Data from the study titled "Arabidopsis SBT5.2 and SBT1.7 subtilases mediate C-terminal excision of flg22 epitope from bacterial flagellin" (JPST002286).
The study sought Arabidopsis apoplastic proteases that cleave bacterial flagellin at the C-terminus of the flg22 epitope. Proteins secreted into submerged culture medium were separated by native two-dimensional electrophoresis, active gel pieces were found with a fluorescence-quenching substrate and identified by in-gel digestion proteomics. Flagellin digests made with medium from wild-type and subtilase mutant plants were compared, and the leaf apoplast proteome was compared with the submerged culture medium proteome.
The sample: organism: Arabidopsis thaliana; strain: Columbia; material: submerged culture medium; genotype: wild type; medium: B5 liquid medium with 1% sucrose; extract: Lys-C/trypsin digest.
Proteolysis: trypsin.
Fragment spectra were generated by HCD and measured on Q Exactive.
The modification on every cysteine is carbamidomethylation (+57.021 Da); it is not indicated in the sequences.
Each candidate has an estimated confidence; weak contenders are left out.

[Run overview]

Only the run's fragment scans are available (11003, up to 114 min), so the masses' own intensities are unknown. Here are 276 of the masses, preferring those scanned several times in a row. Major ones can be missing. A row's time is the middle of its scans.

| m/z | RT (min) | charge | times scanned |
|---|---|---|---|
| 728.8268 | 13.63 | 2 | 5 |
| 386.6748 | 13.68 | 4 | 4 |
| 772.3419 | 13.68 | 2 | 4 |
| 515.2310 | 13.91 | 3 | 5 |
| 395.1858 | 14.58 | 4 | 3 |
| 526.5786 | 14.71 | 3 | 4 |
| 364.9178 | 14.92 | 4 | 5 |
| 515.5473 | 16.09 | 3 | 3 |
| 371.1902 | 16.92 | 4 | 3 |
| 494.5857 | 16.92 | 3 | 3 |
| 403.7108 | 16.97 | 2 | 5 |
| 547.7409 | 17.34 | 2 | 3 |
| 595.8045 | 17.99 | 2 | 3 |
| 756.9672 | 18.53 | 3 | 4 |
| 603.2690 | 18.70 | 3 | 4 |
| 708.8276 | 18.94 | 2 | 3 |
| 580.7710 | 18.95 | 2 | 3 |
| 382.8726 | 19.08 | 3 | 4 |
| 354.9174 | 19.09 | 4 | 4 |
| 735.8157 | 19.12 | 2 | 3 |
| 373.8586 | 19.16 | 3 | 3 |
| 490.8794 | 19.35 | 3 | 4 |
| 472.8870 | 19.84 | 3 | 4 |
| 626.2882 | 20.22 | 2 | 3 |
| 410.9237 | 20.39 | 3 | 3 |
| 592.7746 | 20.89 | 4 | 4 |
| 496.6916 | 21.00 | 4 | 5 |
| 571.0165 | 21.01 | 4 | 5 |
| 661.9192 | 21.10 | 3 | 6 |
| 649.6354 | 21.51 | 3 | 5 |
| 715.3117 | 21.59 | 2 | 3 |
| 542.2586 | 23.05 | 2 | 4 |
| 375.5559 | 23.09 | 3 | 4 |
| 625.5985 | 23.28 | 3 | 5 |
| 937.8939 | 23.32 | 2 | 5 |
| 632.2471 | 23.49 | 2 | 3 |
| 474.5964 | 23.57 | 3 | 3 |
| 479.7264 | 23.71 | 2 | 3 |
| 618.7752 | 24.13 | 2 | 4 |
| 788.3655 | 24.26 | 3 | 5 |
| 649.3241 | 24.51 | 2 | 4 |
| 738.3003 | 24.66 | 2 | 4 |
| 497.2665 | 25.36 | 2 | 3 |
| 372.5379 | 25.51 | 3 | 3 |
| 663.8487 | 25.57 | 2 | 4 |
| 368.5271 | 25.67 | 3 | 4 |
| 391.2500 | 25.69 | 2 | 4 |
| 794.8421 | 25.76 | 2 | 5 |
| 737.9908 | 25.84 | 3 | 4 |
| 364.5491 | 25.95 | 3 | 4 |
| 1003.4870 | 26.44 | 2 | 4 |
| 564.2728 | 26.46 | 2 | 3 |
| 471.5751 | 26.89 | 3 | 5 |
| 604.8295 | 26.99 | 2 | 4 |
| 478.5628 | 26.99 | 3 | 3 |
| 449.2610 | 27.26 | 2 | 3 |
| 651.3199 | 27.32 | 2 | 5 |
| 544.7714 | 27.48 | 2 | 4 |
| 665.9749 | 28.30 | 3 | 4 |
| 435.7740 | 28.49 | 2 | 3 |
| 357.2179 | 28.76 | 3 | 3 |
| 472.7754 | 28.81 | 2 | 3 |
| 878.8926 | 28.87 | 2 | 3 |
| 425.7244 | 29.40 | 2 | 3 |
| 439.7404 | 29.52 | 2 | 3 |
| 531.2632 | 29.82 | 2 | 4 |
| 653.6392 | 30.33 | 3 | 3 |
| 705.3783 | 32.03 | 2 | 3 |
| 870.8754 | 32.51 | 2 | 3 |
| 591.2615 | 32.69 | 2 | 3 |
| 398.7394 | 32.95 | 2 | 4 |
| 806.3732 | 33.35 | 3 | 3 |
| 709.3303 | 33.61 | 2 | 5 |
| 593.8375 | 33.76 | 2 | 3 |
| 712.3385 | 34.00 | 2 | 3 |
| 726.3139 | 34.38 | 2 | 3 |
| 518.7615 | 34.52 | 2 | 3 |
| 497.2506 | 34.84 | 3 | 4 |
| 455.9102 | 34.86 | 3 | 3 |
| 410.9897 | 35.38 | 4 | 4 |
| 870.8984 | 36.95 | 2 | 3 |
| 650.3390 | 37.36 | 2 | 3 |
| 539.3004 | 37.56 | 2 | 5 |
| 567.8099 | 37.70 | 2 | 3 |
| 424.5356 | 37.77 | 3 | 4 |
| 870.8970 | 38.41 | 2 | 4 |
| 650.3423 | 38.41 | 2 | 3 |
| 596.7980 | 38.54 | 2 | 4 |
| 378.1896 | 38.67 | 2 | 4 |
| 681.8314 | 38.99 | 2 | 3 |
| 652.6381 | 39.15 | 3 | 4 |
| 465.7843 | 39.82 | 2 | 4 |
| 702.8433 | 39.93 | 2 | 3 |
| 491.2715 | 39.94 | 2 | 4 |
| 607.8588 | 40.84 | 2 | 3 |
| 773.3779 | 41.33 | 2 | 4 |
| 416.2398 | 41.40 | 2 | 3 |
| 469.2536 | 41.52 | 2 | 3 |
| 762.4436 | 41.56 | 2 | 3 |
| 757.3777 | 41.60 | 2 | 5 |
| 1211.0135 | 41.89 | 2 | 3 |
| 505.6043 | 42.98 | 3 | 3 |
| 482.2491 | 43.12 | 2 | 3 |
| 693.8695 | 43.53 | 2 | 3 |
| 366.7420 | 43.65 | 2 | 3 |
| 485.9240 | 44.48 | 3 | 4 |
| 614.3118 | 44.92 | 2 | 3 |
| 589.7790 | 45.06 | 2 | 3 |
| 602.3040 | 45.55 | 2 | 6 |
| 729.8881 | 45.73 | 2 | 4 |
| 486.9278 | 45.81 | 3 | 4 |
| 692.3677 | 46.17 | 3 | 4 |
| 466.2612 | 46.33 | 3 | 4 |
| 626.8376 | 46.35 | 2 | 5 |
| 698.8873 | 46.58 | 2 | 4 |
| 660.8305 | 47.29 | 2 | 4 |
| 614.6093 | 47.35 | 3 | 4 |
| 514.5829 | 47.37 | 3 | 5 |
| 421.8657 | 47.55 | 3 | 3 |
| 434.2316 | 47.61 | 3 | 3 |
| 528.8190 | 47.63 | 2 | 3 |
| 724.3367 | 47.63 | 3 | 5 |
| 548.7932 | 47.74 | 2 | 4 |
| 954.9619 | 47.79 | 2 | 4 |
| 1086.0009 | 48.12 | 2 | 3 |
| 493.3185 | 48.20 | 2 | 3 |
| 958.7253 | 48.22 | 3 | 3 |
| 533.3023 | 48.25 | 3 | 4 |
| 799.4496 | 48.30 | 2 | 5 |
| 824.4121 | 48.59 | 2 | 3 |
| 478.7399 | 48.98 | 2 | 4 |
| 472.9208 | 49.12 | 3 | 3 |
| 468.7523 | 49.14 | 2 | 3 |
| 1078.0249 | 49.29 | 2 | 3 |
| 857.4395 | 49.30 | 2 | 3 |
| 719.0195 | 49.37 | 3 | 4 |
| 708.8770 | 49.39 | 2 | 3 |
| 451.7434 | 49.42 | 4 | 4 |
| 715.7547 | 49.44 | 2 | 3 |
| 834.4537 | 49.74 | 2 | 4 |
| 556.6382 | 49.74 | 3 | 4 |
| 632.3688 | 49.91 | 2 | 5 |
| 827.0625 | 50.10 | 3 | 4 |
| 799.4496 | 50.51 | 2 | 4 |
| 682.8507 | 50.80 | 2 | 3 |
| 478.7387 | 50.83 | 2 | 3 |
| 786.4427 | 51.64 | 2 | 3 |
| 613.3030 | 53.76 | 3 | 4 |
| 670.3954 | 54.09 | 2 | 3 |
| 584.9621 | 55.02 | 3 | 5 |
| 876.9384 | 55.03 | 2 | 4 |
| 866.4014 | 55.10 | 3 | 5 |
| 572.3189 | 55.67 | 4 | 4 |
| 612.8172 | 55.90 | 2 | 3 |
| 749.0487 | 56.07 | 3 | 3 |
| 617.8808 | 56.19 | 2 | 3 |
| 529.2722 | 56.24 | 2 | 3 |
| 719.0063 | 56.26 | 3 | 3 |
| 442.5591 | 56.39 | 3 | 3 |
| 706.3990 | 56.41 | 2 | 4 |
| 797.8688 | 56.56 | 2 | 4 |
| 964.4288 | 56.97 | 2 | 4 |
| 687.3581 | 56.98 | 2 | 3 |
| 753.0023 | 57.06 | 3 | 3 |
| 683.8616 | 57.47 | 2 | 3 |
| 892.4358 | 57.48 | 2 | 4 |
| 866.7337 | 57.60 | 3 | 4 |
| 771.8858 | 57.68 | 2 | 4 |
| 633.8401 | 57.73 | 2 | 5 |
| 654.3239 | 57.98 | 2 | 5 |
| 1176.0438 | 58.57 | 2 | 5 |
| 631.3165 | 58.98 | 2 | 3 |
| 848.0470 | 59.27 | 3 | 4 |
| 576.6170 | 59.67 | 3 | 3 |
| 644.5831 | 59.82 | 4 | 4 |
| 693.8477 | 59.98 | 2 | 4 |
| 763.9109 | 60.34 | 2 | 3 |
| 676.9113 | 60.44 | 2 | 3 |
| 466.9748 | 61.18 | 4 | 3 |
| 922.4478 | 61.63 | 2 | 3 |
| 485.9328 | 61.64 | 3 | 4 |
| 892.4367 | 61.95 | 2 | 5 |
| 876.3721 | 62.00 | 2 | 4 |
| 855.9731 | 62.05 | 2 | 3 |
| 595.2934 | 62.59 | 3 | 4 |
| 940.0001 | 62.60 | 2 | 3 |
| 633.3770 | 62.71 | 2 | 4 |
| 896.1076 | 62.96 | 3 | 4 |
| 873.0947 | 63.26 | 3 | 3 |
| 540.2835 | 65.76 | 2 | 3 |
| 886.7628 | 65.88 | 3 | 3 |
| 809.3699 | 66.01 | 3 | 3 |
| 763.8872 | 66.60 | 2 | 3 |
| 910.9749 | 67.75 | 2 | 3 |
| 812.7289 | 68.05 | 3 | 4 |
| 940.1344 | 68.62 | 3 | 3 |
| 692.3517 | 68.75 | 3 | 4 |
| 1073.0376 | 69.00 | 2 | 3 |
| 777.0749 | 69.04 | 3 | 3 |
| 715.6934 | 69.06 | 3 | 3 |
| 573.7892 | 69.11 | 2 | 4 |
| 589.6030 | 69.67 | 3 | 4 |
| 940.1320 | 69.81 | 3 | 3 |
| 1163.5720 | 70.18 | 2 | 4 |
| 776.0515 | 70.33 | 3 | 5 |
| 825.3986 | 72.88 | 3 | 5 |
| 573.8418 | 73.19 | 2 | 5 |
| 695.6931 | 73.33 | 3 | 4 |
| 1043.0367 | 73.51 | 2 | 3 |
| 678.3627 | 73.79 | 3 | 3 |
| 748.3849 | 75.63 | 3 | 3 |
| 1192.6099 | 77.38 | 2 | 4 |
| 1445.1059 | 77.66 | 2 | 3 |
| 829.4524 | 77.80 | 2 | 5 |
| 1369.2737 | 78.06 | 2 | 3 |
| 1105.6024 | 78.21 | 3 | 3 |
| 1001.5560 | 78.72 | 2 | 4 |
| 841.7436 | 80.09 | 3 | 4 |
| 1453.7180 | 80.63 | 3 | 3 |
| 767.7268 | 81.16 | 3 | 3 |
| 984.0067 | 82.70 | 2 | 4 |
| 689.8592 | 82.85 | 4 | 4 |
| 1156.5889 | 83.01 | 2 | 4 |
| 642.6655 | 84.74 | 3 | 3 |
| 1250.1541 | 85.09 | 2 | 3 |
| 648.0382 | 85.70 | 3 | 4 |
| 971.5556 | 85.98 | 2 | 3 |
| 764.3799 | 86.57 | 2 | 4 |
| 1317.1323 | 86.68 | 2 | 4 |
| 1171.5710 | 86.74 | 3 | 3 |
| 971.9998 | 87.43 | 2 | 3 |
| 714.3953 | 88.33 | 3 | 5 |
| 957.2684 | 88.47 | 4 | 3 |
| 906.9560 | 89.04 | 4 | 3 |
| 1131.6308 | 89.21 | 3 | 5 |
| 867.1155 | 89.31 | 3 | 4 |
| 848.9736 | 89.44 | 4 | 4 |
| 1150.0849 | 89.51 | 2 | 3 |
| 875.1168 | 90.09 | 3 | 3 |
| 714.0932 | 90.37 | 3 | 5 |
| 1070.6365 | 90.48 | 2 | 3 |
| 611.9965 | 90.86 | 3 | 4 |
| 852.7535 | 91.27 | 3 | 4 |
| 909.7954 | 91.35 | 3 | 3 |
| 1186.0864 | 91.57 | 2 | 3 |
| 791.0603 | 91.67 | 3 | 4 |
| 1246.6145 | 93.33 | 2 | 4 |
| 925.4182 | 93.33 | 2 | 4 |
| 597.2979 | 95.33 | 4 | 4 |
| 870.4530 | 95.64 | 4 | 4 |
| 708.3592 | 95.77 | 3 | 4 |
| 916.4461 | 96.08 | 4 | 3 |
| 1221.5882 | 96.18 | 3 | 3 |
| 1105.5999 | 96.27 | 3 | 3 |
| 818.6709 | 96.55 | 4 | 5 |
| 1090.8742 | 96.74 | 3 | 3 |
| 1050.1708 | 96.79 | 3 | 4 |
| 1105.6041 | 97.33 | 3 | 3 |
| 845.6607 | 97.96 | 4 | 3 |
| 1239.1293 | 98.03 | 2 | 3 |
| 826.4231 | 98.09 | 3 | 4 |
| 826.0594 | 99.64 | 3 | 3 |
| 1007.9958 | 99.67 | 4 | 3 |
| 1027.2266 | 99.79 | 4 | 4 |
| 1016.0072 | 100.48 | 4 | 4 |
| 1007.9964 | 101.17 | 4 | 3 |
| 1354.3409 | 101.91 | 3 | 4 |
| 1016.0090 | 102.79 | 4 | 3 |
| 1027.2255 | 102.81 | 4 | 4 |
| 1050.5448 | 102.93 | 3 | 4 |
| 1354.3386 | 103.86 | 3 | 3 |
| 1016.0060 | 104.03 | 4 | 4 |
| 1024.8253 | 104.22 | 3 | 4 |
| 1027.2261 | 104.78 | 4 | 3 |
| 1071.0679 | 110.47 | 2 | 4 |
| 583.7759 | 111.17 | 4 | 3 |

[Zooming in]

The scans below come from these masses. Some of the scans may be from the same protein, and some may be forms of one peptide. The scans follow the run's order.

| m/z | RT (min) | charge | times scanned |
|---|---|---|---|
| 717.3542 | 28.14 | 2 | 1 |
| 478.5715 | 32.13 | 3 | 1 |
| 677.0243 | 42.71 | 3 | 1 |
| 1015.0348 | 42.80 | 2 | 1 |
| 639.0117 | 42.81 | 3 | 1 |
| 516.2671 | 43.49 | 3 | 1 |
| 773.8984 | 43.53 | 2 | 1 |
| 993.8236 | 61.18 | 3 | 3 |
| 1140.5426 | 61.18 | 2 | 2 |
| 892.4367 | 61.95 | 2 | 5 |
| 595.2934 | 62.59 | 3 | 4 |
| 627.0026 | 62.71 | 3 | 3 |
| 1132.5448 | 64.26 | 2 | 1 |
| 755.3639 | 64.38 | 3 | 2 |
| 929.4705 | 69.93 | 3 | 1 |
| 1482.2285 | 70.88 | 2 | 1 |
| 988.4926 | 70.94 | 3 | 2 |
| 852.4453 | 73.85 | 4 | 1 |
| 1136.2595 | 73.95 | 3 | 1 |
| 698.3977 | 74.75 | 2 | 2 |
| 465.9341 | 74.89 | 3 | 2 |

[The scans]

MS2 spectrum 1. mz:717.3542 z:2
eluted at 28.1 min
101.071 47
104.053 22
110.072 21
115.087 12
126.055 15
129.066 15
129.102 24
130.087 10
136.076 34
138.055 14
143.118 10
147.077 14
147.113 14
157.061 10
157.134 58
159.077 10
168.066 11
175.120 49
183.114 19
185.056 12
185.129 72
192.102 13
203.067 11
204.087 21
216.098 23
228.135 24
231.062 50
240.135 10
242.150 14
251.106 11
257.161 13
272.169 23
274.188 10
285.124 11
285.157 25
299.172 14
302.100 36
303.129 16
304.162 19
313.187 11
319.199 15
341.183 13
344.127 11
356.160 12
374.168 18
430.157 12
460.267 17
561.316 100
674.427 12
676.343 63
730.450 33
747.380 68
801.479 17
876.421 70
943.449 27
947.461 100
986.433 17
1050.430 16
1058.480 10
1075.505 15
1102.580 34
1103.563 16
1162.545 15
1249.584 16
Ions assigned: y1 +R (175.120), y2 +V (274.188), y3 +W (460.267), y4 +T (561.316), y5 +D (676.343), y6 +A (747.380), y7 +E (876.421), y8 +A (947.461), y10 +SQ (1162.545), y11 +S (1249.584), b2 +LA (185.129), y2-NH3 (257.161), b4-H2O (341.183), a2 (157.134), int. AS (159.077), int. SQ (216.098), int. SSQ (303.129), int. ASSQ (374.168), imm. Q (101.071)
Sequence: LASSQAEADTWVR, probability 0.99
Source protein: Probable glucan endo-1,3-beta-glucosidase BG3 (BG3, F4J270, Arabidopsis thaliana)

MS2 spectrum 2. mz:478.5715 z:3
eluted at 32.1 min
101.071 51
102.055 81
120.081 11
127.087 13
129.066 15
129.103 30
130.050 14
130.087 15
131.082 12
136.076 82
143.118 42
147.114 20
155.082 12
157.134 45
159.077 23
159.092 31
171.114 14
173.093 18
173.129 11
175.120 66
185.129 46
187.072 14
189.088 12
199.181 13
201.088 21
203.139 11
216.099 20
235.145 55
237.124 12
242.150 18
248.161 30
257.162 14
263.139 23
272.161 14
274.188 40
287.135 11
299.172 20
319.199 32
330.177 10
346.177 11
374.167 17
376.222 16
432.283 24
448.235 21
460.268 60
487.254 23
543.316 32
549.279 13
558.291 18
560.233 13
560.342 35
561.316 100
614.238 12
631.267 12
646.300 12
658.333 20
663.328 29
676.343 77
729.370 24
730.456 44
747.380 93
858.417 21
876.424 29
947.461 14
Same neutral mass as scan 1, at another charge, but 4 min later. The peaks in common include scan 1's y1, y2, y3, y4, y5, y6, y7 and y8.
Ions assigned: y1 +R (175.120), y2 +V (274.188), y3 +W (460.268), y4 +T (561.316), y5 +D (676.343), y6 +A (747.380), y7 +E (876.424), y8 +A (947.461), b2 +LA (185.129), b3 +S (272.161), b5 +SQ (487.254), b6 +A (558.291), y2-NH3 (257.162), y5-H2O (658.333), y6-H2O (729.370), y7-H2O (858.417), a2 (157.134), int. AS-CO (131.082), int. AS (159.077), int. AE-CO (173.093), int. AD (187.072), int. AE (201.088), int. SQ (216.099), int. SQA (287.135), int. ASSQ (374.167), imm. Q (101.071), imm. E (102.055), imm. W (159.092)
Sequence: LASSQAEADTWVR, probability 0.99
Source protein: Probable glucan endo-1,3-beta-glucosidase BG3 (BG3, F4J270, Arabidopsis thaliana)

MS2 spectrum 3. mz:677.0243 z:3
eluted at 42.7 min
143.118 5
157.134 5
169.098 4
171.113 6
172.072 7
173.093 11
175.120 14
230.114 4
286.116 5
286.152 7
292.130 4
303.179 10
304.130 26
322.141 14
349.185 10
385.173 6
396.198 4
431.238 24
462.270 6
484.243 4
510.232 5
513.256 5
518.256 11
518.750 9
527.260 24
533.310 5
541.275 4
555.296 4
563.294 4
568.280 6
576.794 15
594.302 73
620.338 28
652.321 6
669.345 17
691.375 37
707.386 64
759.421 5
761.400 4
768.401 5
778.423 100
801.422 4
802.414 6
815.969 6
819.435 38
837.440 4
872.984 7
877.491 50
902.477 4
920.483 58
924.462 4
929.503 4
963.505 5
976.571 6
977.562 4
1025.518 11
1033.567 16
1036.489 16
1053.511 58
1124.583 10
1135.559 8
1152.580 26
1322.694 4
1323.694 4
Ions assigned: y1 +R (175.120), y2 +Q (303.179), y3 +Q (431.238), y4 +Y (594.302), y5 +L (707.386), y6 +A (778.423), y7 +V (877.491), y16++ (929.503), b2 +NG (172.072), b3 +N (286.116), b6 +NLR (669.345), b8 +PA (837.440), b9 +S (924.462), b10 +E (1053.511), b10++ (527.260), b11 +V (1152.580), b11++ (576.794), b13 +VA (1322.694), y2-NH3 (286.152), y6-NH3 (761.400), b6-NH3 (652.321), b10-NH3 (1036.489), b10-H2O++ (518.256), b10-NH3++ (518.750), b11-NH3 (1135.559), b11-NH3++ (568.280), a10 (1025.518), a11 (1124.583), int. VA-CO (143.118), int. PA (169.098), int. VA (171.113), int. YQ (292.130), int. PASE (385.173), int. PASEV (484.243), b13 isotope (1323.694)
Sequence: NGNNLRPASEVVALYQQR, probability 0.99
Source protein: Probable glucan endo-1,3-beta-glucosidase BG3 (BG3, F4J270, Arabidopsis thaliana)

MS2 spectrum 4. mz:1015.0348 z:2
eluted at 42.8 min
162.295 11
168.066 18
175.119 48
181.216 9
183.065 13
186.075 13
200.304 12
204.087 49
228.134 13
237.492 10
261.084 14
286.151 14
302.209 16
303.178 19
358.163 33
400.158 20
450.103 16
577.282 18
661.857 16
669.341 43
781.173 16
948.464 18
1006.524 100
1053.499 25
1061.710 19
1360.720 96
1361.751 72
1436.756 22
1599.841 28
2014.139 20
Same neutral mass as scan 3, in a different charge state and at about the same time. The peaks in common include that scan's b6, b10, y1 and y2.
Ions assigned: y1 +R (175.119), y2 +Q (303.178), y12 (1360.720), b4 (400.158), b6 +LR (669.341), b10 (1053.499), y2-NH3 (286.151), precursor-NH3++ (1006.524), int. NL (228.134)
Sequence: NGNNLRPASEVVALYQQR, probability 0.90
Source protein: Probable glucan endo-1,3-beta-glucosidase BG3 (BG3, F4J270, Arabidopsis thaliana)

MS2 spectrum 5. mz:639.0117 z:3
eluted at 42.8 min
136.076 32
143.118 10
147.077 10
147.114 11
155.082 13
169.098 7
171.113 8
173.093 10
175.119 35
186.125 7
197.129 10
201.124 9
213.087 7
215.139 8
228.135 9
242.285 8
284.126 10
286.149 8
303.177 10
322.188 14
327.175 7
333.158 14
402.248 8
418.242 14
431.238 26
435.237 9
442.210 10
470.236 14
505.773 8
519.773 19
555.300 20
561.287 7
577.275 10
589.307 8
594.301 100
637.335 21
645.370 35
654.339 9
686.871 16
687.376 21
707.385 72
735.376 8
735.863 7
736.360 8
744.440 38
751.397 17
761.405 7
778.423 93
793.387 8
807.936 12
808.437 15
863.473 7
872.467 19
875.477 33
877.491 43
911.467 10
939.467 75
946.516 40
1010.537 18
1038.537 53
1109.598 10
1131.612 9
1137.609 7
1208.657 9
Against scan 3, the neutral mass is about 114.04 Da lighter. The peaks in common include scan 3's y1, y2, y3, y4, y5, y6 and y7. Shifted by that mass, divided by the ion's charge: scan 3's b6 to 555.300 (b5 here), b10 to 939.467 (b9 here), b10++ to 470.236 (b9++ here), b11 to 1038.537 (b10 here), b11++ to 519.773 (b10++ here).
Ions assigned: y1 +R (175.119), y2 +Q (303.177), y3 +Q (431.238), y4 +Y (594.301), y5 +L (707.385), y6 +A (778.423), y7 +V (877.491), b5 (555.300), b9 (939.467), b9++ (470.236), b10 +V (1038.537), b10++ (519.773), b11 +V (1137.609), y2-NH3 (286.149), y4-NH3 (577.275), y6-NH3 (761.405), y15-H2O++ (863.473), a9 (911.467), a10 (1010.537), int. VA-CO (143.118), int. PA (169.098), int. VA (171.113), int. NL (228.135), imm. Y (136.076)
Sequence: GNNLRPASEVVALYQQR, probability 0.99
Source protein: Probable glucan endo-1,3-beta-glucosidase BG3 (BG3, F4J270, Arabidopsis thaliana)

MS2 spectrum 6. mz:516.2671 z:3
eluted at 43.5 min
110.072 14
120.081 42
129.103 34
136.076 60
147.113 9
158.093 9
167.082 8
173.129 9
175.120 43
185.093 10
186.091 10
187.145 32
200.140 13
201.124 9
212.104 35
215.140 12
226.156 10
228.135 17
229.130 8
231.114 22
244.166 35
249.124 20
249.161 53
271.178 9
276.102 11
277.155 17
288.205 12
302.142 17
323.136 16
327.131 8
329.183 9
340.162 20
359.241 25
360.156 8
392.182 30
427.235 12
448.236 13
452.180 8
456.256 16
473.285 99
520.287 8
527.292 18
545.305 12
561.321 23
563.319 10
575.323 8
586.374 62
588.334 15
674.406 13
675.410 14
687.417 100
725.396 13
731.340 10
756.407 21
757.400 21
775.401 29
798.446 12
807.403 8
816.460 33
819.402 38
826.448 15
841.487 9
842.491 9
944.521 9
Ions assigned: y1 +R (175.120), y2 +L (288.205), y3 +A (359.241), y4 +N (473.285), y5 +L (586.374), y6 +T (687.417), y7 +E (816.460), y8 +Q (944.521), b2 +LY (277.155), b3 +D (392.182), b6 +PNQ (731.340), y1-NH3 (158.093), y2-NH3 (271.178), y4-NH3 (456.256), y7-H2O (798.446), a2 (249.161), int. TL-CO (187.145), int. LN-CO (200.140), int. PN (212.104), int. TL (215.140), int. LN (228.135), int. DPN (327.131), int. TLN (329.183), int. PNQ (340.162), imm. Y (136.076)
Sequence: LYDPNQETLNALR, probability 0.99
Source protein: Probable glucan endo-1,3-beta-glucosidase BG3 (BG3, F4J270, Arabidopsis thaliana)

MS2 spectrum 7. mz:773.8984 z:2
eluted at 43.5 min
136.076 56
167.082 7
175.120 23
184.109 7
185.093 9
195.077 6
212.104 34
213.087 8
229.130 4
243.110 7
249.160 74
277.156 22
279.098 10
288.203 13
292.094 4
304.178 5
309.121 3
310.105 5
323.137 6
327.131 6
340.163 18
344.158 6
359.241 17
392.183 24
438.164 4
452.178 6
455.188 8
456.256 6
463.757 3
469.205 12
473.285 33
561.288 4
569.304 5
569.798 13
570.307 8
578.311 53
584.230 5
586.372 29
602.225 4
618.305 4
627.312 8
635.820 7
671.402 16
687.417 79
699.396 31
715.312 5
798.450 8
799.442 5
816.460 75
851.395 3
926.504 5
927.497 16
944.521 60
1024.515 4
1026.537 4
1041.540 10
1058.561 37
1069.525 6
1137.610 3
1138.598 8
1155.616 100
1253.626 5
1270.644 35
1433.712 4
The same neutral mass as scan 6, at another charge and at about the same time. The peaks in common include that scan's y1, y2, y3, y4, y5, y6, y7 and y8.
Ions assigned: y1 +R (175.120), y2 +L (288.203), y3 +A (359.241), y4 +N (473.285), y5 +L (586.372), y6 +T (687.417), y7 +E (816.460), y8 +Q (944.521), y9 +N (1058.561), y10 +P (1155.616), y10++ (578.311), y11 +D (1270.644), y11++ (635.820), y12 +Y (1433.712), b2 +LY (277.156), b3 +D (392.183), y4-NH3 (456.256), y7-H2O (798.450), y8-H2O (926.504), y8-NH3 (927.497), y8-H2O++ (463.757), y9-NH3 (1041.540), y10-H2O (1137.610), y10-NH3 (1138.598), y10-H2O++ (569.304), y10-NH3++ (569.798), y11-NH3 (1253.626), y11-NH3++ (627.312), a2 (249.160), int. PN-CO (184.109), int. DP-CO (185.093), int. PN (212.104), int. DP (213.087), int. NQ (243.110), int. YD (279.098), int. DPN (327.131), int. PNQ (340.163), int. DPNQ (455.188), int. PNQE (469.205), imm. Y (136.076)
Sequence: LYDPNQETLNALR, probability 0.99
Source protein: Probable glucan endo-1,3-beta-glucosidase BG3 (BG3, F4J270, Arabidopsis thaliana)

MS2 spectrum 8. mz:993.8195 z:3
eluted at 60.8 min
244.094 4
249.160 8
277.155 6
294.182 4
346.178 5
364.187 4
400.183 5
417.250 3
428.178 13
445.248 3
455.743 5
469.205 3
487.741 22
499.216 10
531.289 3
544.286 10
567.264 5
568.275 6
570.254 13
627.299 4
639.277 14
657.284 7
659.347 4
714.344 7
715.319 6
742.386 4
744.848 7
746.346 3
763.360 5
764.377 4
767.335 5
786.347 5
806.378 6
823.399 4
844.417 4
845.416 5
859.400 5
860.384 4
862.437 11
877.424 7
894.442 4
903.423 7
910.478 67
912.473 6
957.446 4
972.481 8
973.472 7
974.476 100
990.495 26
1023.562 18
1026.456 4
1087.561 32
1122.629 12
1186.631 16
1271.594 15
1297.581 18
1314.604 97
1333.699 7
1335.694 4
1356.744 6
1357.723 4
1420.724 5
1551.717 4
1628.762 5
Ions assigned: y3 +IER (417.250), y4 +N (531.289), y5 +Q (659.347), y6 +M[Oxidation] (806.378), y7 +A (877.424), y8 +P (974.476), y8++ (487.741), y9++ +L (544.286), y10 +V (1186.631), y11 +F (1333.699), y12 +S (1420.724), b2 +YI (277.155), b3 +S (364.187), b7 (763.360), b8 +V (862.437), b9 +Q (990.495), b10 +P (1087.561), y6-CH4SO (742.386), y7-H2O (859.400), y7-NH3 (860.384), y8-CH4SO (910.478), y8-NH3 (957.446), y8-CH4SO++ (455.743), y9-CH4SO (1023.562), y10-CH4SO (1122.629), y16-H2O++ (894.442), b3-H2O (346.178), b4-H2O (445.248), b7-NH3 (746.346), b8-H2O (844.417), b8-NH3 (845.416), b9-H2O (972.481), b9-NH3 (973.472), b12-H2O (1271.594), b16-H2O (1628.762), a2 (249.160), int. NE (244.094), int. VGNE (400.183), int. QPSD (428.178), int. PSDQA (499.216), int. PSDQAA (570.254)
Sequence: YISVGNEVQPSDQAASFVLPAM[Oxidation]QNIER, probability 0.99
Source protein: Probable glucan endo-1,3-beta-glucosidase BG3 (BG3, F4J270, Arabidopsis thaliana)

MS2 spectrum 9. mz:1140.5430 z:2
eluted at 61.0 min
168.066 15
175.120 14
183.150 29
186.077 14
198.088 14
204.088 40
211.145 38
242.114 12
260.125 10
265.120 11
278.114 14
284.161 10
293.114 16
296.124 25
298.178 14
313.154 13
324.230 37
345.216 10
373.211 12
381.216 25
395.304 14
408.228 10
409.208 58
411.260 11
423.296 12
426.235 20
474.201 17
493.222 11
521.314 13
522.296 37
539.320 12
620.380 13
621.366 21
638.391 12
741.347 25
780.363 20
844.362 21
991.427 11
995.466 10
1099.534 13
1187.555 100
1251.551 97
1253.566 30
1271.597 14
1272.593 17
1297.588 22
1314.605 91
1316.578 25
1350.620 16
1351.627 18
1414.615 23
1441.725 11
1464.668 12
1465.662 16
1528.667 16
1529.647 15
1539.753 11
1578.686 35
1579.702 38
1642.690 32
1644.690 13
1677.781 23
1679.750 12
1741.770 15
Ions assigned: y1 +R (175.120), y4 +GNM[Oxidation] (493.222), y7 +SYT (844.362), y8 +F (991.427), y10 +PY (1251.551), y11 +Y (1414.615), y12 +N (1528.667), y13 +N (1642.690), y14 +V (1741.770), b3 +QSP (313.154), b4 +L (426.235), b5 +L (539.320), b6 +V (638.391), y7-CH4SO (780.363), y10-CH4SO (1187.555), y11-CH4SO (1350.620), y12-CH4SO (1464.668), y14-CH4SO (1677.781), b2-H2O (198.088), b3-NH3 (296.124), b4-H2O (408.228), b4-NH3 (409.208), b5-H2O (521.314), b5-NH3 (522.296), b6-H2O (620.380), b6-NH3 (621.366), int. SPL (298.178), int. PLL (324.230), int. SPLL (411.260), int. PLLV (423.296), y11-CH4SO isotope (1351.627), y12-CH4SO isotope (1465.662)
Sequence: QSPLLVNNYPYFSYTGNM[Oxidation]R, probability 0.99
Source protein: Probable glucan endo-1,3-beta-glucosidase BG3 (BG3, F4J270, Arabidopsis thaliana)

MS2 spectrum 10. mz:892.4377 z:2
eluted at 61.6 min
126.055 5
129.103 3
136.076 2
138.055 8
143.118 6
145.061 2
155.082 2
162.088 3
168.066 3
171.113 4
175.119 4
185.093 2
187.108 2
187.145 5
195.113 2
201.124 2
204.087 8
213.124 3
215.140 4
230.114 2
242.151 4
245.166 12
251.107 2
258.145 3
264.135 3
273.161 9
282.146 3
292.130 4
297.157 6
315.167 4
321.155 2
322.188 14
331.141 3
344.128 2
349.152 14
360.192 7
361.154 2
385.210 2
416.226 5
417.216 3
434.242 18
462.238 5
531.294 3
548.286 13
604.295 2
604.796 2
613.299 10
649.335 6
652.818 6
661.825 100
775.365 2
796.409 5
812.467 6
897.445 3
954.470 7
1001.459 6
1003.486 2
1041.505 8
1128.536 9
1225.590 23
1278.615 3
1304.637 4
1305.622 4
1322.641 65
Ions assigned: y1 +R (175.119), y2 +F (322.188), y4 +PE (548.286), y5 +T (649.335), y6 +F (796.409), y7 +T (897.445), y8 +G (954.470), y9 +S (1041.505), y10 +S (1128.536), y11 +P (1225.590), y11++ (613.299), y12 +P (1322.641), y12++ (661.825), b2 +GI (171.113), b3 +S (258.145), b4 +G (315.167), b5 +F (462.238), y11-H2O++ (604.295), y12-H2O (1304.637), y12-NH3 (1305.622), y12-H2O++ (652.818), b4-H2O (297.157), a2 (143.118), a5 (434.242), int. SG (145.061), int. PS (185.093), int. PP (195.113), int. IS (201.124), int. PPS-H2O (264.135), int. PPS (282.146), int. SGF (292.130), y11-H2O++ isotope (604.796)
Sequence: GISGFPPSSGTFTPEFR, probability 0.99
Source protein: Probable glucan endo-1,3-beta-glucosidase BG3 (BG3, F4J270, Arabidopsis thaliana)

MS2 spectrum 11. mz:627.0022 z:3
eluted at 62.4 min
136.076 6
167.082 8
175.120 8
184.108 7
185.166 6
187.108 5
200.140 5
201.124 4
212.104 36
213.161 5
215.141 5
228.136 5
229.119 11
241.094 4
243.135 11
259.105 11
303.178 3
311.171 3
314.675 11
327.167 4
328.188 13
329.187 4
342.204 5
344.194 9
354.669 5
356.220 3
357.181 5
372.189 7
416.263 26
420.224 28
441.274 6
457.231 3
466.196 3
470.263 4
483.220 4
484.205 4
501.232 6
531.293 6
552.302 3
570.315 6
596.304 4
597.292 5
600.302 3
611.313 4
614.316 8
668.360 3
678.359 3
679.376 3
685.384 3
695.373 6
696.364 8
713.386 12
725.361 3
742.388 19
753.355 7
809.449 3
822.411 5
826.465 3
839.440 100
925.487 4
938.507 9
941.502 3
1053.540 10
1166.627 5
Ions assigned: y1 +R (175.120), y2 +Q (303.178), y3 +L (416.263), y4 +D (531.293), y5++ +P (314.675), y6 +N (742.388), y7 +P (839.440), y7++ (420.224), y8 +V (938.507), y9 +D (1053.540), y10 +L (1166.627), b3 +GSN (259.105), b4 +I (372.189), b5 +E (501.232), b6 +L (614.316), b7 +V (713.386), b8 +L (826.465), b9 +D (941.502), y5-NH3 (611.313), y6-NH3 (725.361), y7-NH3 (822.411), b3-H2O (241.094), b5-H2O (483.220), b5-NH3 (484.205), b6-H2O (596.304), b6-NH3 (597.292), b7-H2O (695.373), b7-NH3 (696.364), b8-NH3 (809.449), a4 (344.194), int. PN-CO (184.108), int. LV-CO (185.166), int. NI-CO (200.140), int. LD-CO (201.124), int. PN (212.104), int. LV (213.161), int. IE-CO (215.141), int. NI (228.136), int. LD (229.119), int. IE (243.135), int. VPN (311.171), int. VLD (328.188), int. ELV (342.204), int. IEL (356.220), int. NIE (357.181), int. LVLD (441.274), int. NIEL (470.263)
Sequence: GSNIELVLDVPNPDLQR, probability 0.99
Source protein: Probable glucan endo-1,3-beta-glucosidase BG3 (BG3, F4J270, Arabidopsis thaliana)

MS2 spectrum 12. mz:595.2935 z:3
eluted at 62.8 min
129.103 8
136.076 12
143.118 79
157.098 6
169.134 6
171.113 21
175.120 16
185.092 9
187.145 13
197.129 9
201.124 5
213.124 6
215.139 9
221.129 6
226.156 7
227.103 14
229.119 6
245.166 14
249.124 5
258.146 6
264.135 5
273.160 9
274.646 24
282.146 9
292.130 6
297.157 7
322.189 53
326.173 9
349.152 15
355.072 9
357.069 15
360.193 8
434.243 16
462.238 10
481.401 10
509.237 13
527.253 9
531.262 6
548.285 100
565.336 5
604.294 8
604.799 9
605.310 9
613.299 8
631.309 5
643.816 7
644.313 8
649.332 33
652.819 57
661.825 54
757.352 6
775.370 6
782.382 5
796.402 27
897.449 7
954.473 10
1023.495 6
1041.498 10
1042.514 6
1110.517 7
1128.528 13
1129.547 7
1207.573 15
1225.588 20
Same neutral mass as scan 10, in a different charge state. Shared peaks include scan 10's y6, y7, y8, y9, y10, y11, y11++ and y12++.
Ions assigned: y1 +R (175.120), y2 +F (322.189), y4 +PE (548.285), y4++ (274.646), y5 +T (649.332), y6 +F (796.402), y7 +T (897.449), y8 +G (954.473), y9 +S (1041.498), y10 +S (1128.528), y11 +P (1225.588), y11++ (613.299), y12++ +P (661.825), b2 +GI (171.113), b3 +S (258.146), b5 +GF (462.238), y4-NH3 (531.262), y9-H2O (1023.495), y10-H2O (1110.517), y11-H2O (1207.573), y11-H2O++ (604.294), y12-H2O++ (652.819), b4-H2O (297.157), a2 (143.118), a5 (434.243), int. PS-CO (157.098), int. PS (185.092), int. IS (201.124), int. TF-CO (221.129), int. PE (227.103), int. TF (249.124), int. PPS-H2O (264.135), int. PPS (282.146), int. SGF (292.130), y11-H2O++ isotope (604.799)
Sequence: GISGFPPSSGTFTPEFR, probability 0.99
Source protein: Probable glucan endo-1,3-beta-glucosidase BG3 (BG3, F4J270, Arabidopsis thaliana)

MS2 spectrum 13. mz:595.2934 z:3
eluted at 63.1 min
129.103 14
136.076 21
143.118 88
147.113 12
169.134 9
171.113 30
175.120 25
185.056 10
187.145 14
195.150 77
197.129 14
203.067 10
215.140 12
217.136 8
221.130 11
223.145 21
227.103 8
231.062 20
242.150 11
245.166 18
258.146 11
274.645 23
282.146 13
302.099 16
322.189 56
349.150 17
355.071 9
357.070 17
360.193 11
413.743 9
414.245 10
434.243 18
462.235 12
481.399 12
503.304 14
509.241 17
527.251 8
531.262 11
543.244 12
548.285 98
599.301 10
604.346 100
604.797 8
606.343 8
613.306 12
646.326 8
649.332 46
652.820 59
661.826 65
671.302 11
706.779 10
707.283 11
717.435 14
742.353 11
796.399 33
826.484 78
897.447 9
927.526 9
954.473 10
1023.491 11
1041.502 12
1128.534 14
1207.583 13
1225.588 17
Same precursor as scan 12 and at about the same time. The peaks in common include scan 12's y5, y6, y7, y8, y9, y10, y11 and y12++.
Ions assigned: y1 +R (175.120), y2 +F (322.189), y4 +PE (548.285), y4++ (274.645), y5 +T (649.332), y6 +F (796.399), y7 +T (897.447), y8 +G (954.473), y9 +S (1041.502), y10 +S (1128.534), y11 +P (1225.588), y12++ +P (661.826), b2 +GI (171.113), b3 +S (258.146), b5 +GF (462.235), y4-NH3 (531.262), y9-H2O (1023.491), y11-H2O (1207.583), y12-H2O++ (652.820), a2 (143.118), a5 (434.243), int. PE (227.103), int. PPS (282.146), int. PPSSGT (527.251)
Sequence: GISGFPPSSGTFTPEFR, probability 0.99
Source protein: Probable glucan endo-1,3-beta-glucosidase BG3 (BG3, F4J270, Arabidopsis thaliana)

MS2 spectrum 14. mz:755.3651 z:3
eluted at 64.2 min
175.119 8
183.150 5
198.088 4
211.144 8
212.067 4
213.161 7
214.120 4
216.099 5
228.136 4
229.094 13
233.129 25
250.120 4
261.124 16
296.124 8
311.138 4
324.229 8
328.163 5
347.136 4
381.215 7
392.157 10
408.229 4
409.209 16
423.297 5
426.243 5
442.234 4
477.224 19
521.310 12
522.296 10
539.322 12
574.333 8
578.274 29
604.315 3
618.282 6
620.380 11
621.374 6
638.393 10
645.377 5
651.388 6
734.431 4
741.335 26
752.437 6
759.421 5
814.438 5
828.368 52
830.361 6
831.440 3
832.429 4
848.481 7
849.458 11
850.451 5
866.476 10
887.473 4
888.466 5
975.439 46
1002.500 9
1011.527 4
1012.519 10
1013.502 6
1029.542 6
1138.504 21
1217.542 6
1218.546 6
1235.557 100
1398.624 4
Against scan 9, this peptide measures about 16.00 Da lighter. Shared peaks include that scan's b5, b6 and y1. Shifted by that mass: that scan's y4 to 477.224, y7 to 828.368, y8 to 975.439, y10 to 1235.557, y11 to 1398.624.
Ions assigned: y1 +R (175.119), y4 +GNM (477.224), y5 +T (578.274), y6 +Y (741.335), y7 +S (828.368), y8 +F (975.439), y9 +Y (1138.504), y10 +P (1235.557), y10++ (618.282), y11 +Y (1398.624), b2 +QS (216.099), b5 +PLL (539.322), b6 +V (638.393), b7 +N (752.437), b8 +N (866.476), b9 +Y (1029.542), y10-H2O (1217.542), b2-H2O (198.088), b3-NH3 (296.124), b4-H2O (408.229), b4-NH3 (409.209), b5-H2O (521.310), b5-NH3 (522.296), b6-H2O (620.380), b8-NH3 (849.458), b9-H2O (1011.527), b9-NH3 (1012.519), int. PL-CO (183.150), int. PL (211.144), int. LV (213.161), int. VN (214.120), int. NN (229.094), int. YP-CO (233.129), int. YP (261.124), int. YF (311.138), int. PLL (324.229), int. VNN (328.163), int. NNY (392.157), int. PLLV (423.297), int. PLLVNN (651.388), y10-H2O isotope (1218.546)
Sequence: QSPLLVNNYPYFSYTGNMR, probability 0.99
Source protein: Probable glucan endo-1,3-beta-glucosidase BG3 (BG3, F4J270, Arabidopsis thaliana)

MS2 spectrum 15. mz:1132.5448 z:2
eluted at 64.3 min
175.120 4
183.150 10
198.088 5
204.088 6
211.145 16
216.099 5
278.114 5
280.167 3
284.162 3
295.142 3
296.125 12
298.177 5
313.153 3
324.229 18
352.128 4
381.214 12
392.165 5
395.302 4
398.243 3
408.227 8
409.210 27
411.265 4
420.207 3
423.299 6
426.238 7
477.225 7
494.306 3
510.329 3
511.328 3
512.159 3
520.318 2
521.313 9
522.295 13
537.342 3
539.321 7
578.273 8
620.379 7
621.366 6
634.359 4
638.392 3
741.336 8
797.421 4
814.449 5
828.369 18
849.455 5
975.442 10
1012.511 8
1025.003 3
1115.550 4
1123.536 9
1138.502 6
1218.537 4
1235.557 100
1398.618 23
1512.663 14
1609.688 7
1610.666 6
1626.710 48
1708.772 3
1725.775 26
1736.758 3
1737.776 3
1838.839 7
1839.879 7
Same neutral mass as scan 14, at another charge and at about the same time. Recurring here: that scan's y4, y5, y6, y7, y8, y9, y10 and y11.
Ions assigned: y1 +R (175.120), y3 +NM (420.207), y4 +G (477.225), y5 +T (578.273), y6 +Y (741.336), y7 +S (828.369), y8 +F (975.442), y9 +Y (1138.502), y10 +P (1235.557), y11 +Y (1398.618), y12 +N (1512.663), y13 +N (1626.710), y14 +V (1725.775), y17++ +PLL (1025.003), b2 +QS (216.099), b3 +P (313.153), b4 +L (426.238), b5 +L (539.321), b6 +V (638.392), y10-NH3 (1218.537), y13-NH3 (1609.688), b2-H2O (198.088), b3-H2O (295.142), b3-NH3 (296.125), b4-H2O (408.227), b4-NH3 (409.210), b5-H2O (521.313), b5-NH3 (522.295), b6-H2O (620.379), b6-NH3 (621.366), b8-NH3 (849.455), b9-NH3 (1012.511), a4 (398.243), a5 (511.328), precursor-H2O++ (1123.536), int. PL-CO (183.150), int. PL (211.145), int. NY (278.114), int. SPL-H2O (280.167), int. SPL (298.177), int. PLL (324.229), int. SPLL (411.265), int. PLLV (423.299), int. PLLVN (537.342)
Sequence: QSPLLVNNYPYFSYTGNMR, probability 0.99
Source protein: Probable glucan endo-1,3-beta-glucosidase BG3 (BG3, F4J270, Arabidopsis thaliana)

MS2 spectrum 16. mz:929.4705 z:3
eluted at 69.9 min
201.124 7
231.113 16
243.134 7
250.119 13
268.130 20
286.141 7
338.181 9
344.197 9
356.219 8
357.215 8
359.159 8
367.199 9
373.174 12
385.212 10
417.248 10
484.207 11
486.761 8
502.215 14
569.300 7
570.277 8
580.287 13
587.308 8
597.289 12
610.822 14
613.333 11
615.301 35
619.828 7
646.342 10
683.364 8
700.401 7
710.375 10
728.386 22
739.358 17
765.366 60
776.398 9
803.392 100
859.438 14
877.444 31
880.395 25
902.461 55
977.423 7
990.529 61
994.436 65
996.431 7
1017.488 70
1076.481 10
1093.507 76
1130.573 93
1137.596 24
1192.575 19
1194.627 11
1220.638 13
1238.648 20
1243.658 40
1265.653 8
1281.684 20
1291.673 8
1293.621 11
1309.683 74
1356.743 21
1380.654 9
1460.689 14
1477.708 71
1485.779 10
Ions assigned: y2 +YR (338.181), y4 +NQ (580.287), y6 +GQ (765.366), y7 +D (880.395), y8 +N (994.436), y9 +V (1093.507), y10 +V (1192.575), y11 +T (1293.621), y12 +S (1380.654), y13 +P (1477.708), y13++ (739.358), b5 (613.333), b6 +Y (776.398), b7 +T (877.444), b8 +L (990.529), b9 +F (1137.596), b9++ (569.300), b10 +T (1238.648), b10++ (619.828), b11 +A (1309.683), y9-NH3 (1076.481), y13-NH3 (1460.689), b7-H2O (859.438), b8-H2O++ (486.761), b10-H2O (1220.638), b10-H2O++ (610.822), b11-H2O (1291.673), b11-H2O++ (646.342), a2 (201.124), a11 (1281.684), int. PST-H2O (268.130), int. PST (286.141), int. PSTV (385.212)
Sequence: DIRLDYTLFTAPSTVVNDGQNQYR, probability 0.90
Source protein: Probable glucan endo-1,3-beta-glucosidase BG3 (BG3, F4J270, Arabidopsis thaliana)
Likely also present: GSDIELILDVPSSDLER [z=2] - b4 (373.174), y3 (417.248), b5 (502.215), b6 (615.301), b7 (728.386), y7 (803.392), y8 (902.461), y9 (1017.488), y10 (1130.573), y11 (1243.658), y12 (1356.743), y13 (1485.779)

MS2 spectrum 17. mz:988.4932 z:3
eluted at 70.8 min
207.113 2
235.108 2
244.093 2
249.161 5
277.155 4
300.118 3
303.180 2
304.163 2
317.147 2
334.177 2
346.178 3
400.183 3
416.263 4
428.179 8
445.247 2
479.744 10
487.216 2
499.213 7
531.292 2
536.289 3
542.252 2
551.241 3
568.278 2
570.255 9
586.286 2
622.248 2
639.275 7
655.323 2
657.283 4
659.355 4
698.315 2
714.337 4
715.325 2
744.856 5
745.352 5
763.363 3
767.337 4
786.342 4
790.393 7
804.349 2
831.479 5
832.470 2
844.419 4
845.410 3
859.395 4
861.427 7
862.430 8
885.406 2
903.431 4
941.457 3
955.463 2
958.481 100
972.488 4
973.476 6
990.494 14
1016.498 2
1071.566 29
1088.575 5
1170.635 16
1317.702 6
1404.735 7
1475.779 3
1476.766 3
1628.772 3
Against scan 8, the neutral mass is about 15.98 Da lighter. Recurring here: scan 8's b2, b7, b8, b9, y4 and y5. Shifted by that mass, divided by the ion's charge: scan 8's y6 to 790.393, y7 to 861.427, y8 to 958.481, y8++ to 479.744, y9++ to 536.289.
Ions assigned: y2 +ER (304.163), y4 +NI (531.292), y5 +Q (659.355), y6 +M (790.393), y7 +A (861.427), y8 +P (958.481), y8++ (479.744), y9 +L (1071.566), y9++ (536.289), y10 +V (1170.635), y11 +F (1317.702), y12 +S (1404.735), y13 +A (1475.779), b2 +YI (277.155), b7 (763.363), b8 +V (862.430), b9 +Q (990.494), y8-NH3 (941.457), b3-H2O (346.178), b4-H2O (445.247), b7-H2O (745.352), b8-H2O (844.419), b8-NH3 (845.410), b9-H2O (972.488), b9-NH3 (973.476), b16-H2O (1628.772), a2 (249.161), int. SF-CO (207.113), int. SF (235.108), int. NE (244.093), int. PSD (300.118), int. SFV (334.177), int. VGNE (400.183), int. QPSD (428.179), int. PSDQA (499.213), int. PSDQAA (570.255), int. PAMQNI (655.323)
Sequence: YISVGNEVQPSDQAASFVLPAMQNIER, probability 0.99
Source protein: Probable glucan endo-1,3-beta-glucosidase BG3 (BG3, F4J270, Arabidopsis thaliana)

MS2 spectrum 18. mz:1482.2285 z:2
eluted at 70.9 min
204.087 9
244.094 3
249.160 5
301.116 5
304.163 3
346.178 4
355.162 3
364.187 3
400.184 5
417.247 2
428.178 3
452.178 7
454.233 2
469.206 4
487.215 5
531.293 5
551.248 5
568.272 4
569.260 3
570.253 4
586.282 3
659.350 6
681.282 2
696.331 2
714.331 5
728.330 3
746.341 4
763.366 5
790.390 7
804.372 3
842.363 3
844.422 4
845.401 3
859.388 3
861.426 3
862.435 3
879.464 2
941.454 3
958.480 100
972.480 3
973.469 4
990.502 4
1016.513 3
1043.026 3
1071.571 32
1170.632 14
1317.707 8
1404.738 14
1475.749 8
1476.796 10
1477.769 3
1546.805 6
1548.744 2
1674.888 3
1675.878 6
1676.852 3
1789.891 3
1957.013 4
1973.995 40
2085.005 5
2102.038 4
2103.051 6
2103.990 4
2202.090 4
Same neutral mass as scan 17, in a different charge state and at about the same time. Shared peaks include that scan's y5, y6, y7, y8, y9, y10, y11 and y12.
Ions assigned: y2 +ER (304.163), y3 +I (417.247), y4 +N (531.293), y5 +Q (659.350), y6 +M (790.390), y7 +A (861.426), y8 +P (958.480), y9 +L (1071.571), y10 +V (1170.632), y11 +F (1317.707), y12 +S (1404.738), y14 +AA (1546.805), y15 +Q (1674.888), y16 +D (1789.891), y18 +PS (1973.995), y19 +Q (2102.038), b3 +YIS (364.187), b7 (763.366), b8 +V (862.435), b9 +Q (990.502), b20 (2103.051), y8-NH3 (941.454), y19-NH3++ (1043.026), b3-H2O (346.178), b7-NH3 (746.341), b8-H2O (844.422), b8-NH3 (845.401), b9-H2O (972.480), b9-NH3 (973.469), b20-H2O (2085.005), a2 (249.160), int. NE (244.094), int. GNE (301.116), int. VGNE (400.184), int. QPSD (428.178), int. EVQP (454.233), int. PSDQAA (570.253)
Sequence: YISVGNEVQPSDQAASFVLPAMQNIER, probability 0.99
Source protein: Probable glucan endo-1,3-beta-glucosidase BG3 (BG3, F4J270, Arabidopsis thaliana)

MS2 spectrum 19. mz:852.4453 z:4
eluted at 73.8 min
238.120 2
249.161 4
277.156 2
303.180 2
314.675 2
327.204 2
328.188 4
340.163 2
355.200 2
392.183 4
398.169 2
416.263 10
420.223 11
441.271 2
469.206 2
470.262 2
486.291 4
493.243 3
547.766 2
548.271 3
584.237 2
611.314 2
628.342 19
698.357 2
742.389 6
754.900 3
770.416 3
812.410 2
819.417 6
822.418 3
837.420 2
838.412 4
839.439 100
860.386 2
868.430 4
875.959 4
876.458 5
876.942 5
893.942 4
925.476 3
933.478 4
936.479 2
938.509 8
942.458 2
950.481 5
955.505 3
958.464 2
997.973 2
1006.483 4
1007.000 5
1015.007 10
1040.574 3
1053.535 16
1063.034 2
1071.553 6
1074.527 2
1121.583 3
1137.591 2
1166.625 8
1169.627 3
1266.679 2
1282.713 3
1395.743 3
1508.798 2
Compared with scan 11, this peptide measures about 1527.77 Da heavier. Recurring here: that scan's y3, y5++, y6, y7, y7++, y8, y9 and y10.
Ions assigned: y2 +QR (303.180), y3 +L (416.263), y5 +PD (628.342), y5++ (314.675), y6 +N (742.389), y7 +P (839.439), y7++ (420.223), y8 +V (938.509), y9 +D (1053.535), y10 +L (1166.625), b2 +LY (277.156), b3 +D (392.183), b7 (860.386), b9 +TL (1074.527), b16++ (893.942), b17++ +I (950.481), b18++ +E (1015.007), b19++ +L (1071.553), y5-NH3 (611.314), y7-NH3 (822.418), b18-NH3++ (1006.483), b19-NH3++ (1063.034), a2 (249.161), int. VLD (328.188), int. PNQ (340.163), int. LVLD (441.271), int. PNQE (469.206), int. NIEL (470.262)
Sequence: LYDPNQETLNALRGSNIELVLDVPNPDLQR, probability 0.99
Source protein: Probable glucan endo-1,3-beta-glucosidase BG3 (BG3, F4J270, Arabidopsis thaliana)

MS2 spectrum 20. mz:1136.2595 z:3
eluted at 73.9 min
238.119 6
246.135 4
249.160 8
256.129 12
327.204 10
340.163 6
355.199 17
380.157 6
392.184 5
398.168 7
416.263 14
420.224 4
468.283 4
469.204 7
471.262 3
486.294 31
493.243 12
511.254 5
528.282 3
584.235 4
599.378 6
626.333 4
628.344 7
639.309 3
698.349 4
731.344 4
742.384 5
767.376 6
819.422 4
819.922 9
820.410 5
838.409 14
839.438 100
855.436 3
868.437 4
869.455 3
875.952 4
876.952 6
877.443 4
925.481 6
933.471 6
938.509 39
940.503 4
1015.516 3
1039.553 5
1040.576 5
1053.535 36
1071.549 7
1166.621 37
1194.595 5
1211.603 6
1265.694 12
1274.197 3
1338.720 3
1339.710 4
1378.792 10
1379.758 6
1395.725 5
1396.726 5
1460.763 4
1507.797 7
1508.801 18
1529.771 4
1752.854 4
The same neutral mass as scan 19, in a different charge state and at about the same time. The peaks in common include scan 19's y3, y5, y6, y7, y7++, y8, y9 and y10.
Ions assigned: y3 +LQR (416.263), y5 +PD (628.344), y6 +N (742.384), y7 +P (839.438), y7++ (420.224), y8 +V (938.509), y9 +D (1053.535), y10 +L (1166.621), y11 +V (1265.694), y12 +L (1378.792), y13 +E (1507.797), y23++ (1274.197), y24++ +E (1338.720), b3 +LYD (392.184), b6 +PNQ (731.344), b19++ (1071.549), a2 (249.160), int. PNQ (340.163), int. PNQE (469.204)
Sequence: LYDPNQETLNALRGSNIELVLDVPNPDLQR, probability 0.90
Source protein: Probable glucan endo-1,3-beta-glucosidase BG3 (BG3, F4J270, Arabidopsis thaliana)

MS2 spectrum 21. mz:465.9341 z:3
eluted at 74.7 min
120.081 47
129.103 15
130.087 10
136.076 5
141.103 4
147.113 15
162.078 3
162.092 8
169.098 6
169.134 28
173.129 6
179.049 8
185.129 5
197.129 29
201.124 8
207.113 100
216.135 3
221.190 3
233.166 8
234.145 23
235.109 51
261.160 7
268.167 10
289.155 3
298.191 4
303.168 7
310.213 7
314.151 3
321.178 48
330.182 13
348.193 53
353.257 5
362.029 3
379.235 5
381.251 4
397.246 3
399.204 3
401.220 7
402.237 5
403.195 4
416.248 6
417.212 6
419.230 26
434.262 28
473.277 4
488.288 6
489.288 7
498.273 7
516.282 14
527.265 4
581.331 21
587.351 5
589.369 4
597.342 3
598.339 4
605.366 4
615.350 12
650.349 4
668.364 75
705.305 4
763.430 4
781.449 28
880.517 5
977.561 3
Ions assigned: y1 +K (147.113), y2 +S (234.145), y3 +S (321.178), y4 +L (434.262), y5 +F (581.331), y6 +S (668.364), y7 +I (781.449), y8 +V (880.517), y9 +P (977.561), y9++ (489.288), b2 +SF (235.109), b3 +I (348.193), b4 +A (419.230), b5 +P (516.282), b6 +V (615.350), y1-H2O (129.103), y1-NH3 (130.087), y2-H2O (216.135), y3-H2O (303.168), y4-H2O (416.248), y6-H2O (650.349), y7-H2O (763.430), b3-H2O (330.182), b4-H2O (401.220), b5-H2O (498.273), b6-H2O (597.342), a2 (207.113), a5 (488.288), int. AP-CO (141.103), int. AP (169.098), int. PV-CO (169.134), int. IS-CO (173.129), int. IA (185.129), int. PV (197.129), int. IS (201.124), int. FI-CO (233.166), int. FI (261.160), int. APV (268.167), int. PVI (310.213), int. IAPV (381.251), int. PVIS (397.246), imm. F (120.081)
Sequence: SFIAPVISFLSSK, probability 0.99
Source protein: Probable glucan endo-1,3-beta-glucosidase BG3 (BG3, F4J270, Arabidopsis thaliana)

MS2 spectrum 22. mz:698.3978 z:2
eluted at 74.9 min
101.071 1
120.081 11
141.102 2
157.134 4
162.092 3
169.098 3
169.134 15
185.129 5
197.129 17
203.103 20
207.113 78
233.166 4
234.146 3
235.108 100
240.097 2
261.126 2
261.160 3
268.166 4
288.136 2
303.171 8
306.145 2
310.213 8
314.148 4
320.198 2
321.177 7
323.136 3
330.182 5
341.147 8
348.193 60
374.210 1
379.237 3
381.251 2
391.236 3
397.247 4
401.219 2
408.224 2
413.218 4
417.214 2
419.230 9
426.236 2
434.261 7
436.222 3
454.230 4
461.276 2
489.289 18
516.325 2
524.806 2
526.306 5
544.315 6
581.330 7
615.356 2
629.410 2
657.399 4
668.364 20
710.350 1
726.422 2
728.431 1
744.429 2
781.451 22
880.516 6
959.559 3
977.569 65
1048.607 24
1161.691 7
Same neutral mass as scan 21, at another charge and at about the same time. Recurring here: scan 21's y3, y4, y5, y6, y7, y8, y9 and y9++.
Ions assigned: y2 +SK (234.146), y3 +S (321.177), y4 +L (434.261), y5 +F (581.330), y6 +S (668.364), y7 +I (781.451), y8 +V (880.516), y9 +P (977.569), y9++ (489.289), y10 +A (1048.607), y10++ (524.806), y11 +I (1161.691), b2 +SF (235.108), b3 +I (348.193), b4 +A (419.230), b6 +PV (615.356), b7 +I (728.431), y3-H2O (303.171), y9-H2O (959.559), b3-H2O (330.182), b4-H2O (401.219), a2 (207.113), a3 (320.198), a4 (391.236), int. AP-CO (141.102), int. IA-CO (157.134), int. AP (169.098), int. PV-CO (169.134), int. IA (185.129), int. PV (197.129), int. FI-CO (233.166), int. FI (261.160), int. APV (268.166), int. PVI (310.213), int. IAPV (381.251), int. PVIS (397.247), int. ISFL (461.276), int. PVISF (544.315), int. PVISFL (657.399), imm. F (120.081)
Sequence: SFIAPVISFLSSK, probability 0.99
Source protein: Probable glucan endo-1,3-beta-glucosidase BG3 (BG3, F4J270, Arabidopsis thaliana)

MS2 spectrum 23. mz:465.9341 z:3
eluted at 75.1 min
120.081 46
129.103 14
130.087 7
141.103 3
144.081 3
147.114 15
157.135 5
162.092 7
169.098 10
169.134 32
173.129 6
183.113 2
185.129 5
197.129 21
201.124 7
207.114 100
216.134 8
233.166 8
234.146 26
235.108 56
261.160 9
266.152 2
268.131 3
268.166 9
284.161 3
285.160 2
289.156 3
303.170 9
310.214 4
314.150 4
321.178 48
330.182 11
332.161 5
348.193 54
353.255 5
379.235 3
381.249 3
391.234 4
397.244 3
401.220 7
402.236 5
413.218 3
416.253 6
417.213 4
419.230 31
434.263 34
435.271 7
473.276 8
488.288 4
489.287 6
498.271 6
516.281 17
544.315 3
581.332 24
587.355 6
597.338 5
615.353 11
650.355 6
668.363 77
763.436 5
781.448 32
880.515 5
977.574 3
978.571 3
The same precursor as scan 21 and at about the same time. Recurring here: scan 21's y3, y4, y5, y6, y7, y8, y9 and y9++.
Ions assigned: y1 +K (147.114), y2 +S (234.146), y3 +S (321.178), y4 +L (434.263), y5 +F (581.332), y6 +S (668.363), y7 +I (781.448), y8 +V (880.515), y9 +P (977.574), y9++ (489.287), b2 +SF (235.108), b3 +I (348.193), b4 +A (419.230), b5 +P (516.281), b6 +V (615.353), y1-H2O (129.103), y1-NH3 (130.087), y2-H2O (216.134), y3-H2O (303.170), y4-H2O (416.253), y6-H2O (650.355), y7-H2O (763.436), b3-H2O (330.182), b4-H2O (401.220), b5-H2O (498.271), b6-H2O (597.338), a2 (207.114), a4 (391.234), a5 (488.288), a6 (587.355), int. AP-CO (141.103), int. IA-CO (157.135), int. AP (169.098), int. PV-CO (169.134), int. IS-CO (173.129), int. IS-H2O (183.113), int. IA (185.129), int. PV (197.129), int. IS (201.124), int. FI-CO (233.166), int. FI (261.160), int. APV (268.166), int. PVI (310.214), int. IAPV (381.249), int. PVIS (397.244), int. PVISF (544.315), imm. F (120.081), y9 isotope (978.571)
Sequence: SFIAPVISFLSSK, probability 0.99
Source protein: Probable glucan endo-1,3-beta-glucosidase BG3 (BG3, F4J270, Arabidopsis thaliana)

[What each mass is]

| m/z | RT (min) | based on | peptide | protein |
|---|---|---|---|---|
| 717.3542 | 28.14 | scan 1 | LASSQAEADTWVR | BG3 |
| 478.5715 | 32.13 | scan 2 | LASSQAEADTWVR | BG3 |
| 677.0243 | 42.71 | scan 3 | NGNNLRPASEVVALYQQR | BG3 |
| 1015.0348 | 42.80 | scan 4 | NGNNLRPASEVVALYQQR | BG3 |
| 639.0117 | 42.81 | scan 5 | GNNLRPASEVVALYQQR | BG3 |
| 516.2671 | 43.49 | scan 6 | LYDPNQETLNALR | BG3 |
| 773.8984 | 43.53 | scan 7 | LYDPNQETLNALR | BG3 |
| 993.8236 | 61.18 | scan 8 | YISVGNEVQPSDQAASFVLPAM[Oxidation]QNIER | BG3 |
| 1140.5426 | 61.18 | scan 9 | QSPLLVNNYPYFSYTGNM[Oxidation]R | BG3 |
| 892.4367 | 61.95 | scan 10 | GISGFPPSSGTFTPEFR | BG3 |
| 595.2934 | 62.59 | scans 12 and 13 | GISGFPPSSGTFTPEFR | BG3 |
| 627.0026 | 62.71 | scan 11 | GSNIELVLDVPNPDLQR | BG3 |
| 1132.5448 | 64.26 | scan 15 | QSPLLVNNYPYFSYTGNMR | BG3 |
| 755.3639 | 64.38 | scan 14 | QSPLLVNNYPYFSYTGNMR | BG3 |
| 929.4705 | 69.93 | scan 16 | DIRLDYTLFTAPSTVVNDGQNQYR | BG3 |
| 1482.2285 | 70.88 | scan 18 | YISVGNEVQPSDQAASFVLPAMQNIER | BG3 |
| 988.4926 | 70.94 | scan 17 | YISVGNEVQPSDQAASFVLPAMQNIER | BG3 |
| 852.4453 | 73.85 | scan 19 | LYDPNQETLNALRGSNIELVLDVPNPDLQR | BG3 |
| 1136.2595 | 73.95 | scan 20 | LYDPNQETLNALRGSNIELVLDVPNPDLQR | BG3 |
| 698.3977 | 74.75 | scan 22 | SFIAPVISFLSSK | BG3 |
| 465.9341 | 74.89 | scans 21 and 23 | SFIAPVISFLSSK | BG3 |

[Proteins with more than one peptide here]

- Scans 1, 2, 3, 4, 5, 6, 7, 8, 9, 10, 11, 12, 13, 14, 15, 16, 17, 18, 19, 20, 21, 22 and 23: 11 peptides of Probable glucan endo-1,3-beta-glucosidase BG3 (BG3, F4J270, Arabidopsis thaliana). These scans cover residues 42-59, 66-108, 121-147 and 164-236 of its 341 residues.